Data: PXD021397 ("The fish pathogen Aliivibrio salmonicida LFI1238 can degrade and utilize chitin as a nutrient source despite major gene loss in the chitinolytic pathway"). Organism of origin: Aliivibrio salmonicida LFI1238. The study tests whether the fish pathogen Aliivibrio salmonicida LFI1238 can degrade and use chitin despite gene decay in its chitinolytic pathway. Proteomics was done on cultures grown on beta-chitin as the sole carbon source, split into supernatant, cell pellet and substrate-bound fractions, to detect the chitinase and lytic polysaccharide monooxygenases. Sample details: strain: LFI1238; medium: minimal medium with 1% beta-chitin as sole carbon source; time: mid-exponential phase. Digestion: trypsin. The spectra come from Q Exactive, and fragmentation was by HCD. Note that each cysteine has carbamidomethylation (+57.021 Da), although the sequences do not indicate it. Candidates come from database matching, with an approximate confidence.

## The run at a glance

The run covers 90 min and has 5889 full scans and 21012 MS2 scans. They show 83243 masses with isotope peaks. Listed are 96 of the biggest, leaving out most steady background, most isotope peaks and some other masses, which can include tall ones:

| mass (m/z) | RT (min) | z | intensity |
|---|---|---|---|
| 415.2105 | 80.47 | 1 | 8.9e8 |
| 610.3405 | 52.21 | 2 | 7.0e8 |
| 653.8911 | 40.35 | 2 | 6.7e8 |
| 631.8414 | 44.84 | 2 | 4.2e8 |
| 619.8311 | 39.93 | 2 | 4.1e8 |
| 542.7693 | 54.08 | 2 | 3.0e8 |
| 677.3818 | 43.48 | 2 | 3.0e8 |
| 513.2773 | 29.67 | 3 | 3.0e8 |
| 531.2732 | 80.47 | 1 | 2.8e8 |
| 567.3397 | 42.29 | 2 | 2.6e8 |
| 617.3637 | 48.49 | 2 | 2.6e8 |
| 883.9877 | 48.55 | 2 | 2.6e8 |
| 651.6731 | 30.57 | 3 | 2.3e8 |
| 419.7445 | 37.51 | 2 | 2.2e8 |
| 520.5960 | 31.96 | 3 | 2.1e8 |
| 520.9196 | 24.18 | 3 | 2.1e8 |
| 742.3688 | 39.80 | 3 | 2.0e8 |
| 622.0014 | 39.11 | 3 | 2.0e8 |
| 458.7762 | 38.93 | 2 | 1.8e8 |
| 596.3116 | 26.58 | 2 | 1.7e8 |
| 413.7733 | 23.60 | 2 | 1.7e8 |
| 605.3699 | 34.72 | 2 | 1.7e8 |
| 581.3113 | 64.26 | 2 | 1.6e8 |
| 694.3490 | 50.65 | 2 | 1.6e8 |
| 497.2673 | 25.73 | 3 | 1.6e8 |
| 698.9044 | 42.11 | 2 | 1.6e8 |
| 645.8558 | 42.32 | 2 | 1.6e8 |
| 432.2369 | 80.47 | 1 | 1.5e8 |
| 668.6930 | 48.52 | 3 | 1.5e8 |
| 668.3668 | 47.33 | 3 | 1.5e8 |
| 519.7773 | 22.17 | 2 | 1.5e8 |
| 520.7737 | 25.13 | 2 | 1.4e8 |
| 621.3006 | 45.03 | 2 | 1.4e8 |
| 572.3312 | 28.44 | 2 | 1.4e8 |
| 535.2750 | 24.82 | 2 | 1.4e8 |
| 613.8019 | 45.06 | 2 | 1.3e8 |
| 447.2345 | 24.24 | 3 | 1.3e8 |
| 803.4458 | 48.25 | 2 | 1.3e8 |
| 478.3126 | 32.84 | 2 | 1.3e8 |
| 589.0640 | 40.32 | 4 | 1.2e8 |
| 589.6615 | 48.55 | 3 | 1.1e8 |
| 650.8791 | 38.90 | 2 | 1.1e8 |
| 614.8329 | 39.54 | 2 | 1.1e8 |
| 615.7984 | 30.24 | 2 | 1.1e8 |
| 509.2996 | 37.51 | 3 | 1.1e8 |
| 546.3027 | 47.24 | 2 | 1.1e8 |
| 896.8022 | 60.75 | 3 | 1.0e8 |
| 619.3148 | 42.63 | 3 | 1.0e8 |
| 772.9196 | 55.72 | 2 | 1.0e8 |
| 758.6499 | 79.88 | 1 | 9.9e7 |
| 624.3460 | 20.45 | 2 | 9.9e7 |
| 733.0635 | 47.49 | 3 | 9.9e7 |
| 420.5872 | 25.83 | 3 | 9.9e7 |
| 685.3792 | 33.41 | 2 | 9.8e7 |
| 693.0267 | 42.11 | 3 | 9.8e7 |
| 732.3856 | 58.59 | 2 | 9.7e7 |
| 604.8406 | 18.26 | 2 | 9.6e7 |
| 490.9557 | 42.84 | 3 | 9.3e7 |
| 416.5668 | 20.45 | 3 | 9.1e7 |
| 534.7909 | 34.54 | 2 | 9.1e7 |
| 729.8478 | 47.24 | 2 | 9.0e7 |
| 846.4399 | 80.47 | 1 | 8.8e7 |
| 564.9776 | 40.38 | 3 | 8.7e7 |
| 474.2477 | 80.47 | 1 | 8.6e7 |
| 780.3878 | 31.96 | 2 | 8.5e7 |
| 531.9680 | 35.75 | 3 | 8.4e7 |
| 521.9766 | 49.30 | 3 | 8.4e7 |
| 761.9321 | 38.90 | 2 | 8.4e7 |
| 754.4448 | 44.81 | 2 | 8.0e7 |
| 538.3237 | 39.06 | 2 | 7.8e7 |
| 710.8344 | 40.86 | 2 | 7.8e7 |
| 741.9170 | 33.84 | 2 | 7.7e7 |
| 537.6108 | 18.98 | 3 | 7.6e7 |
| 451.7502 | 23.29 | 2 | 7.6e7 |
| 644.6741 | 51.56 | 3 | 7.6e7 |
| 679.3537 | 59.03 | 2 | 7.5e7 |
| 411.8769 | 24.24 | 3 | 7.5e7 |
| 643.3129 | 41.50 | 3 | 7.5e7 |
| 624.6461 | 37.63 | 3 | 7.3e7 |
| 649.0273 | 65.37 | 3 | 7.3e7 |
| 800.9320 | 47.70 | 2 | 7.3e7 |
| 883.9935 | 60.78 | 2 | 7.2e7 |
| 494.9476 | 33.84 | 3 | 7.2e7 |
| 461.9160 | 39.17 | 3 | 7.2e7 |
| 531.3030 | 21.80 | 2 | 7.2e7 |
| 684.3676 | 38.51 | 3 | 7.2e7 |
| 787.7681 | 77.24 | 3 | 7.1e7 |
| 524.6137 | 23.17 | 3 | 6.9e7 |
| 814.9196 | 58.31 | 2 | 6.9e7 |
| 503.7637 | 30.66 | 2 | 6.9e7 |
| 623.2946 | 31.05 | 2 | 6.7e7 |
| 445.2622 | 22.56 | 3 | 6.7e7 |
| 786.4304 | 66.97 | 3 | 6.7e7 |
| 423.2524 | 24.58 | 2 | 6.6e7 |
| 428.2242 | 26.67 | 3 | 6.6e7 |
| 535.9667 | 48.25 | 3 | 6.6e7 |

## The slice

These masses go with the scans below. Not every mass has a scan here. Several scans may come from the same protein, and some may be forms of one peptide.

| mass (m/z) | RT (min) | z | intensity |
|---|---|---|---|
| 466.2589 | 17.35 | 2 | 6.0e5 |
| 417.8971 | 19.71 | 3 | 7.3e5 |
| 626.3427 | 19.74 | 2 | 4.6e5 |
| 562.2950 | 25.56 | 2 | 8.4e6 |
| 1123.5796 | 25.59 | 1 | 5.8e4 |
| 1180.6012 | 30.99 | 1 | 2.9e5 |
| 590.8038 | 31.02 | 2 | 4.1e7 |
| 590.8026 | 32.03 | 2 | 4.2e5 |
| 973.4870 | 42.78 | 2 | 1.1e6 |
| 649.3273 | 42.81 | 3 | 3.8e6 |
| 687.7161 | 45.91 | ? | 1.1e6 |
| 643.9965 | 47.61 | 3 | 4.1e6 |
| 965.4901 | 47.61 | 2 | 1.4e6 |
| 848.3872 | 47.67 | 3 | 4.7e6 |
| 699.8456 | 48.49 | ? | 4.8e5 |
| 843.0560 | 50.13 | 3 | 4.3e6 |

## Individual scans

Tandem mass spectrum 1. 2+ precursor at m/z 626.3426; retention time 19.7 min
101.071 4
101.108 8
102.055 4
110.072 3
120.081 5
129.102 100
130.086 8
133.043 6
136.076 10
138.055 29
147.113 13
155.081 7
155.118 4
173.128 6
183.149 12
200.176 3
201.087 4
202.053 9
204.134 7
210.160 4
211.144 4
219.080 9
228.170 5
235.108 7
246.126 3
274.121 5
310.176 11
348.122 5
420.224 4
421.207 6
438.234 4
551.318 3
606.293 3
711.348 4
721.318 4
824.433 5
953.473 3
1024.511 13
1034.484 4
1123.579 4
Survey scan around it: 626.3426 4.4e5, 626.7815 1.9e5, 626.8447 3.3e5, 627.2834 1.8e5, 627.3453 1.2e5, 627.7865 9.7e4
Suggested sequence: KVAELCIQYK (confidence 99%)
Ion assignments: 101.071 = Q immonium, 101.108 = a1, 102.055 = E immonium, 129.102 = y1-H2O, 130.086 = y1-NH3, 133.043 = C(cam) immonium, 136.076 = Y immonium, 147.113 = y1, 200.176 = a2, 210.160 = b2-H2O, 211.144 = b2-NH3, 228.170 = b2, 310.176 = y2, 420.224 = y3-H2O, 421.207 = y3-NH3, 438.234 = y3, 551.318 = y4, 711.348 = y5, 824.433 = y6, 953.473 = y7, 1024.511 = y8, 1123.579 = y9
Probably co-isolated: AM[Oxidation]EALDECIGK [z=2] - 204.134 = y2, 219.080 = b2, 348.122 = b3, 606.293 = y5, 721.318 = y6, 1034.484 = y9

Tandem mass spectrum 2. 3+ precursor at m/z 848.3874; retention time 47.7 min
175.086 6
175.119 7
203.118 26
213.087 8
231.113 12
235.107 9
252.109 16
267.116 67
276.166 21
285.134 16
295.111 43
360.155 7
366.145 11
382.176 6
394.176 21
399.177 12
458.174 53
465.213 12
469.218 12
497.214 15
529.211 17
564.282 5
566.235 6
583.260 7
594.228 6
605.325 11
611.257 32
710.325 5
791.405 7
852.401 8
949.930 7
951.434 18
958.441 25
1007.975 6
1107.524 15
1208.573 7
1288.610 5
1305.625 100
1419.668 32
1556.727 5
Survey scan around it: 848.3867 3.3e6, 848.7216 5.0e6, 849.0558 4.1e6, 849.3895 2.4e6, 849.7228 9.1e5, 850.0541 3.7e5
Suggested sequence: M[Oxidation]FYAVPDFHNPTGVCWSLETR (confidence 99%)
Ion assignments: 175.119 = y1, 213.087 = internal PD, 231.113 = b2-CH4SO, 235.107 = internal YA, 252.109 = internal HN, 267.116 = a2, 276.166 = y2, 285.134 = internal FH, 295.111 = b2, 360.155 = internal PDF, 382.176 = internal FYA, 394.176 = b3-CH4SO, 399.177 = internal FHN, 458.174 = b3, 465.213 = b4-CH4SO, 497.214 = internal PDFH, 529.211 = b4, 564.282 = b5-CH4SO, 605.325 = y5, 611.257 = b10-NH3 2+, 791.405 = y6, 852.401 = y14 2+, 949.930 = y16-NH3 2+, 951.434 = y7, 958.441 = y16 2+, 1007.975 = y17 2+, 1107.524 = y9, 1208.573 = y10, 1305.625 = y11, 1419.668 = y12, 1556.727 = y13

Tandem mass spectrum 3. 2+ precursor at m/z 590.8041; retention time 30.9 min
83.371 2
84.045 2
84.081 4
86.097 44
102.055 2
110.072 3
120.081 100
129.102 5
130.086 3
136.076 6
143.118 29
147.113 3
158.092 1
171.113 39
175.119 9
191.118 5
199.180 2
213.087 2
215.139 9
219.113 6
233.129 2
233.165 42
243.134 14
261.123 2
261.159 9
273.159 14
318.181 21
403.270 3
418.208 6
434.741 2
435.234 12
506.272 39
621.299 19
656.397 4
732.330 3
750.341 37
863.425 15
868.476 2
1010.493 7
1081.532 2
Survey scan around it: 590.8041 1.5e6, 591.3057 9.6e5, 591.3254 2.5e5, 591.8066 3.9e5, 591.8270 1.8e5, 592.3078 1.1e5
Suggested sequence: VAFIEDAPYR (confidence 99%)
Ion assignments: 84.045 = E-H2O immonium, 86.097 = L/I immonium, 102.055 = E immonium, 120.081 = F immonium, 136.076 = Y immonium, 143.118 = a2, 158.092 = y1-NH3, 171.113 = b2, 175.119 = y1, 191.118 = internal AF-CO, 215.139 = internal IE-CO, 219.113 = internal AF, 233.129 = internal PY-CO, 233.165 = internal FI-CO, 243.134 = internal IE, 261.123 = internal PY, 261.159 = internal FI, 318.181 = b3, 418.208 = y3-NH3, 435.234 = y3, 506.272 = y4, 621.299 = y5, 732.330 = y6-H2O, 750.341 = y6, 863.425 = y7, 1010.493 = y8, 1081.532 = y9

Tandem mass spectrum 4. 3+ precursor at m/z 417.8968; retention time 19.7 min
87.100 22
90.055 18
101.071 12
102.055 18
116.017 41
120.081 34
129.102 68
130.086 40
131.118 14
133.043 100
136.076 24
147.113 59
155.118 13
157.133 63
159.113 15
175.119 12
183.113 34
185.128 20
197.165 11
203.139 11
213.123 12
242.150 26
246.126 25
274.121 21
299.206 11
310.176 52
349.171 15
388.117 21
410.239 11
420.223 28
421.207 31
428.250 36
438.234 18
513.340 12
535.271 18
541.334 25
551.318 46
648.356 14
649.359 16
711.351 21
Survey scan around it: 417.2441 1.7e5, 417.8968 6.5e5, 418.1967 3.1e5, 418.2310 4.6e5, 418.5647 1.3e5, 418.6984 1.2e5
The same neutral mass as scan 1, at another charge and at about the same time. The peaks in common include that scan's y1, y2, y3, y4 and y5.
Suggested sequence: KVAELCIQYK (confidence 99%)
Ion assignments: 101.071 = Q immonium, 102.055 = E immonium, 129.102 = y1-H2O, 130.086 = y1-NH3, 133.043 = C(cam) immonium, 136.076 = Y immonium, 147.113 = y1, 299.206 = b3, 310.176 = y2, 410.239 = b4-H2O, 420.223 = y3-H2O, 421.207 = y3-NH3, 428.250 = b4, 438.234 = y3, 513.340 = a5, 541.334 = b5, 551.318 = y4, 711.351 = y5

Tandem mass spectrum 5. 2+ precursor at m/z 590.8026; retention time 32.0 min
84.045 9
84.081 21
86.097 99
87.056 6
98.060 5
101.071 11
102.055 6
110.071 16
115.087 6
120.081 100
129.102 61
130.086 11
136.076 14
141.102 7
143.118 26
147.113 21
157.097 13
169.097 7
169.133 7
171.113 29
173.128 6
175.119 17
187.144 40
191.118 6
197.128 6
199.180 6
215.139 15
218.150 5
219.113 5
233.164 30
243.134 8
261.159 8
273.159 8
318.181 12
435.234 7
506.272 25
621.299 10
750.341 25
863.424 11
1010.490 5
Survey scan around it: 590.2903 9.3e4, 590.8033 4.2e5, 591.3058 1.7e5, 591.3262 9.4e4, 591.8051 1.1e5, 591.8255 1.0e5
Same precursor as scan 3. Shared peaks include that scan's b3, y1, y3, y4, y5, y6, y7 and y8.
Suggested sequence: VAFIEDAPYR (confidence 99%)
Ion assignments: 84.045 = E-H2O immonium, 86.097 = L/I immonium, 102.055 = E immonium, 120.081 = F immonium, 136.076 = Y immonium, 141.102 = internal AP-CO, 143.118 = a2, 169.097 = internal AP, 171.113 = b2, 175.119 = y1, 191.118 = internal AF-CO, 215.139 = internal IE-CO, 219.113 = internal AF, 233.164 = internal FI-CO, 243.134 = internal IE, 261.159 = internal FI, 318.181 = b3, 435.234 = y3, 506.272 = y4, 621.299 = y5, 750.341 = y6, 863.424 = y7, 1010.490 = y8

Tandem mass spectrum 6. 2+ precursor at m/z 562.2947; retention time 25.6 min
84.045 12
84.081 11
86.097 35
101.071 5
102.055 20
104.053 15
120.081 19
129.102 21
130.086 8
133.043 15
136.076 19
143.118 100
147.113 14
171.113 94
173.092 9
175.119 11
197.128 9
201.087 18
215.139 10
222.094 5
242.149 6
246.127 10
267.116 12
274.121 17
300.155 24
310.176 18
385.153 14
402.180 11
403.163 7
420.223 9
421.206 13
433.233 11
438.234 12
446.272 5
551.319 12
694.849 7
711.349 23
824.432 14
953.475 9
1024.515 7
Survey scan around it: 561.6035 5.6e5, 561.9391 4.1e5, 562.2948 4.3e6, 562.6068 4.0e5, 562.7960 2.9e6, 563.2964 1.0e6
Against scan 4, the neutral mass is about 128.09 Da lighter. Shared peaks include that scan's y1, y2, y3, y4 and y5. Shifted by that mass: scan 4's b3 to 171.113 (b2 here), b4 to 300.155 (b3 here).
Suggested sequence: VAELCIQYK (confidence 99%)
Ion assignments: 84.045 = E-H2O immonium, 84.081 = K-NH3 immonium, 86.097 = L/I immonium, 101.071 = Q immonium, 102.055 = E immonium, 129.102 = y1-H2O, 130.086 = y1-NH3, 133.043 = C(cam) immonium, 136.076 = Y immonium, 143.118 = a2, 147.113 = y1, 171.113 = b2, 173.092 = internal AE-CO, 201.087 = internal AE, 242.149 = internal IQ, 246.127 = internal LC-CO, 274.121 = internal LC, 300.155 = b3, 310.176 = y2, 385.153 = internal ELC-H2O, 402.180 = internal CIQ, 403.163 = internal ELC, 420.223 = y3-H2O, 421.206 = y3-NH3, 438.234 = y3, 551.319 = y4, 711.349 = y5, 824.432 = y6, 953.475 = y7, 1024.515 = y8

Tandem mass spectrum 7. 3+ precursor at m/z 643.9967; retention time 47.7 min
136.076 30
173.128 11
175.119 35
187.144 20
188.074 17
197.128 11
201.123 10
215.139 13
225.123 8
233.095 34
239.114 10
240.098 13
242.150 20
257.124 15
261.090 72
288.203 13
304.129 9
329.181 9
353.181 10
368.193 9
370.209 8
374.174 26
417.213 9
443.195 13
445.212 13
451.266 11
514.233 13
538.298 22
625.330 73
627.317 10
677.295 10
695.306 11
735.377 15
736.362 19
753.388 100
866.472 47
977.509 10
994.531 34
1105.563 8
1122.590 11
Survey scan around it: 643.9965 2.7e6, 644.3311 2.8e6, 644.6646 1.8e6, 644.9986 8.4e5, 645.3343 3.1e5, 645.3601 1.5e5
Suggested sequence: MEIAYSLQQIQSSYIR (confidence 99%)
Ion assignments: 136.076 = Y immonium, 173.128 = internal SL-CO, 175.119 = y1, 201.123 = internal SL, 233.095 = a2, 242.150 = internal LQ, 257.124 = internal QQ, 261.090 = b2, 288.203 = y2, 329.181 = internal SLQ, 368.193 = y6-H2O 2+, 370.209 = internal LQQ, 374.174 = b3, 417.213 = a4, 445.212 = b4, 451.266 = y3, 538.298 = y4, 625.330 = y5, 677.295 = b6-H2O, 695.306 = b6, 735.377 = y6-H2O, 736.362 = y6-NH3, 753.388 = y6, 866.472 = y7, 977.509 = y8-NH3, 994.531 = y8, 1105.563 = y9-NH3, 1122.590 = y9

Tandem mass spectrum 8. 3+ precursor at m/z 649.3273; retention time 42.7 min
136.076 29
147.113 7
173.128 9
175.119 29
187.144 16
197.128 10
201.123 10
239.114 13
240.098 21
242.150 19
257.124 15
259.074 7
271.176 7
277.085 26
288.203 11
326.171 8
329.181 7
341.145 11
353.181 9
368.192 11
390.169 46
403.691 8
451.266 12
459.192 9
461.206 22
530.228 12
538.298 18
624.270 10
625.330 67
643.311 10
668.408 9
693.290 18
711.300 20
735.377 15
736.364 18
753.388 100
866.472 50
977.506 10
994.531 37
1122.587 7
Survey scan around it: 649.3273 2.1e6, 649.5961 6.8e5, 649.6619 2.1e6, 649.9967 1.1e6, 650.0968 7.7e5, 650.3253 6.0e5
Compared with scan 7, the neutral mass is about 15.99 Da heavier. Recurring here: that scan's y2, y3, y4, y5, y6, y7, y8 and y9. Shifted by that mass: that scan's b2 to 277.085, b3 to 390.169, b4 to 461.206, b6 to 711.300.
Suggested sequence: M[Oxidation]EIAYSLQQIQSSYIR (confidence 99%)
Ion assignments: 136.076 = Y immonium, 173.128 = internal SL-CO, 175.119 = y1, 201.123 = internal SL, 242.150 = internal LQ, 257.124 = internal QQ, 259.074 = b2-H2O, 271.176 = y2-NH3, 277.085 = b2, 288.203 = y2, 326.171 = b3-CH4SO, 329.181 = internal SLQ, 368.192 = y6-H2O 2+, 390.169 = b3, 451.266 = y3, 461.206 = b4, 538.298 = y4, 624.270 = b5, 625.330 = y5, 693.290 = b6-H2O, 711.300 = b6, 735.377 = y6-H2O, 736.364 = y6-NH3, 753.388 = y6, 866.472 = y7, 977.506 = y8-NH3, 994.531 = y8, 1122.587 = y9

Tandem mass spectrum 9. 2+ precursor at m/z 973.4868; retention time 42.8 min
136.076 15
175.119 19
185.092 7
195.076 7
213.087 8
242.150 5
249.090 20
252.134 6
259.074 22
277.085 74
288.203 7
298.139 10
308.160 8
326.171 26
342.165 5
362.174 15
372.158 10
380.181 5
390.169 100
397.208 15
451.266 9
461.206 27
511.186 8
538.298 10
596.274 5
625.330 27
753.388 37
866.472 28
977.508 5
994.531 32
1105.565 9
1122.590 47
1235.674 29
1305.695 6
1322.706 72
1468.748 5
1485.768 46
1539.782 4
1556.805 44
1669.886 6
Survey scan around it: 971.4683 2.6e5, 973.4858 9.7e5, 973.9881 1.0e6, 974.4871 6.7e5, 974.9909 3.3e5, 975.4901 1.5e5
Same neutral mass as scan 8, at another charge and at about the same time. Recurring here: scan 8's y2, y3, y4, y5, y6, y7, y8 and y9.
Suggested sequence: M[Oxidation]EIAYSLQQIQSSYIR (confidence 99%)
Ion assignments: 136.076 = Y immonium, 175.119 = y1, 213.087 = b2-CH4SO, 242.150 = internal LQ, 249.090 = a2, 259.074 = b2-H2O, 277.085 = b2, 288.203 = y2, 326.171 = b3-CH4SO, 362.174 = a3, 372.158 = b3-H2O, 390.169 = b3, 397.208 = b4-CH4SO, 451.266 = y3, 461.206 = b4, 538.298 = y4, 625.330 = y5, 753.388 = y6, 866.472 = y7, 977.508 = y8-NH3, 994.531 = y8, 1105.565 = y9-NH3, 1122.590 = y9, 1235.674 = y10, 1322.706 = y11, 1468.748 = y12-NH3, 1485.768 = y12, 1539.782 = y13-NH3, 1556.805 = y13, 1669.886 = y14

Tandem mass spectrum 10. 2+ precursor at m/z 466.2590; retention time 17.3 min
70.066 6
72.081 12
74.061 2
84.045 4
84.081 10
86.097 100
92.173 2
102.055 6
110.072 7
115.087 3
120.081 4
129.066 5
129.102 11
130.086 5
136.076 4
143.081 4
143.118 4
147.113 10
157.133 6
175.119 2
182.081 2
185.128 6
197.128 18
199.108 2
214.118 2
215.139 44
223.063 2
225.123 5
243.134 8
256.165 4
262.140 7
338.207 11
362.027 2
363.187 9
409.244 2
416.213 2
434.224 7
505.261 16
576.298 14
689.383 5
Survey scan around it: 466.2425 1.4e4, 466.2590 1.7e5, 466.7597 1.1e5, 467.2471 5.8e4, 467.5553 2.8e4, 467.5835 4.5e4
Suggested sequence: EILAAATDK (confidence 99%)
Ion assignments: 74.061 = T immonium, 84.045 = E-H2O immonium, 84.081 = K-NH3 immonium, 86.097 = L/I immonium, 102.055 = a1, 115.087 = internal AA-CO, 129.102 = y1-H2O, 130.086 = y1-NH3, 143.081 = internal AA, 147.113 = y1, 157.133 = internal LA-CO, 185.128 = internal LA, 214.118 = internal AAA, 215.139 = a2, 225.123 = b2-H2O, 243.134 = b2, 256.165 = internal LAA, 262.140 = y2, 338.207 = b3-H2O, 363.187 = y3, 409.244 = b4-H2O, 416.213 = y4-H2O, 434.224 = y4, 505.261 = y5, 576.298 = y6, 689.383 = y7

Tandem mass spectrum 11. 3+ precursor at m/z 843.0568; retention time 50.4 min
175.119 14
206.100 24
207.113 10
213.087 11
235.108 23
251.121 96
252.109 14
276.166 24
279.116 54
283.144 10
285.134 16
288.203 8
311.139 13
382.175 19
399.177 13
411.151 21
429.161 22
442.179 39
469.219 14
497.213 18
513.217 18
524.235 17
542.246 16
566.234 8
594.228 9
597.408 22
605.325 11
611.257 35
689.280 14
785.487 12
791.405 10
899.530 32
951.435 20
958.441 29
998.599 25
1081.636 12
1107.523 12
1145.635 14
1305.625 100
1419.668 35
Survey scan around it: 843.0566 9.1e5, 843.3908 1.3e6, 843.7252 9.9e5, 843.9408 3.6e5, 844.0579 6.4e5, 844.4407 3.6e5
Against scan 2, this peptide measures about 15.99 Da lighter. Recurring here: that scan's y2, y5, y6, y7, y9, y11, y12 and y16 2+. Shifted by that mass: that scan's b2 to 279.116, b3 to 442.179, b4 to 513.217.
Suggested sequence: MFYAVPDFHNPTGVCWSLETR (confidence 99%)
Ion assignments: 175.119 = y1, 207.113 = internal YA-CO, 213.087 = internal PD, 235.108 = internal YA, 251.121 = a2, 252.109 = internal HN, 276.166 = y2, 279.116 = b2, 283.144 = internal FY-CO, 285.134 = internal FH, 311.139 = internal FY, 382.175 = internal FYA, 399.177 = internal FHN, 442.179 = b3, 497.213 = internal PDFH, 513.217 = b4, 605.325 = y5, 611.257 = internal PDFHN, 791.405 = y6, 951.435 = y7, 958.441 = y16 2+, 1107.523 = y9, 1305.625 = y11, 1419.668 = y12

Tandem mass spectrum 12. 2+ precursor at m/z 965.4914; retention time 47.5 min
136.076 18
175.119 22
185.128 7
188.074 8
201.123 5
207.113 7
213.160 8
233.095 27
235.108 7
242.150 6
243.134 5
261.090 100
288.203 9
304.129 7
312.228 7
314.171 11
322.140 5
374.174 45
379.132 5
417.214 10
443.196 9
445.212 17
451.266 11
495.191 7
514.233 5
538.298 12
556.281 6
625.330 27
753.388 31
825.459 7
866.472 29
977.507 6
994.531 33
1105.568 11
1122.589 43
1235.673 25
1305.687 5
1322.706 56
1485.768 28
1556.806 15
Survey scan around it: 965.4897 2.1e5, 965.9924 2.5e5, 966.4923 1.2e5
Same neutral mass as scan 7, at another charge and at about the same time. Shared peaks include scan 7's y2, y3, y4, y5, y6, y7, y8 and y9.
Suggested sequence: MEIAYSLQQIQSSYIR (confidence 99%)
Ion assignments: 136.076 = Y immonium, 175.119 = y1, 185.128 = internal IA, 201.123 = internal SL, 207.113 = internal AY-CO, 233.095 = a2, 235.108 = internal AY, 242.150 = internal LQ, 243.134 = internal EI, 261.090 = b2, 288.203 = y2, 304.129 = internal AYS-H2O, 314.171 = internal EIA, 322.140 = internal AYS, 374.174 = b3, 417.214 = a4, 445.212 = b4, 451.266 = y3, 538.298 = y4, 625.330 = y5, 753.388 = y6, 866.472 = y7, 977.507 = y8-NH3, 994.531 = y8, 1105.568 = y9-NH3, 1122.589 = y9, 1235.673 = y10, 1305.687 = y11-NH3, 1322.706 = y11, 1485.768 = y12, 1556.806 = y13

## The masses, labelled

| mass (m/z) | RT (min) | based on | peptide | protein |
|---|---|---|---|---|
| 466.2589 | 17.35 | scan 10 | EILAAATDK | Aminotransferase (B6EQ64) |
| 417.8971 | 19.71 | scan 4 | KVAELCIQYK | Aminotransferase (B6EQ64) |
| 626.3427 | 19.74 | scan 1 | KVAELCIQYK | Aminotransferase (B6EQ64) |
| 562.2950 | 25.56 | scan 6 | VAELCIQYK | Aminotransferase (B6EQ64) |
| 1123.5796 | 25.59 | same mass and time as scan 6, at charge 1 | VAELCIQYK | Aminotransferase (B6EQ64) |
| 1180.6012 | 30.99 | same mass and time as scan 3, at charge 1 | VAFIEDAPYR | Aminotransferase (B6EQ64) |
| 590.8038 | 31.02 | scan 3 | VAFIEDAPYR | Aminotransferase (B6EQ64) |
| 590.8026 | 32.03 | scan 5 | VAFIEDAPYR | Aminotransferase (B6EQ64) |
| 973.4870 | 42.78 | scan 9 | M[Oxidation]EIAYSLQQIQSSYIR | Aminotransferase (B6EQ64) |
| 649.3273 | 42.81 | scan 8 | M[Oxidation]EIAYSLQQIQSSYIR | Aminotransferase (B6EQ64) |
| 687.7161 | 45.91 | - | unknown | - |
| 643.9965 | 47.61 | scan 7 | MEIAYSLQQIQSSYIR | Aminotransferase (B6EQ64) |
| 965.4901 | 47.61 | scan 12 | MEIAYSLQQIQSSYIR | Aminotransferase (B6EQ64) |
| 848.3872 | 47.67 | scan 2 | M[Oxidation]FYAVPDFHNPTGVCWSLETR | Aminotransferase (B6EQ64) |
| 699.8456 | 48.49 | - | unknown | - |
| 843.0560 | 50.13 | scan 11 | MFYAVPDFHNPTGVCWSLETR | Aminotransferase (B6EQ64) |

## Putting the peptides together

- Scans 1, 2, 3, 4, 5, 6, 7, 8, 9, 10, 11 and 12: 6 peptides of Aminotransferase (VSAL_II0078, B6EQ64). These scans cover residues 1-25, 157-177 and 179-198 of its 384 residues.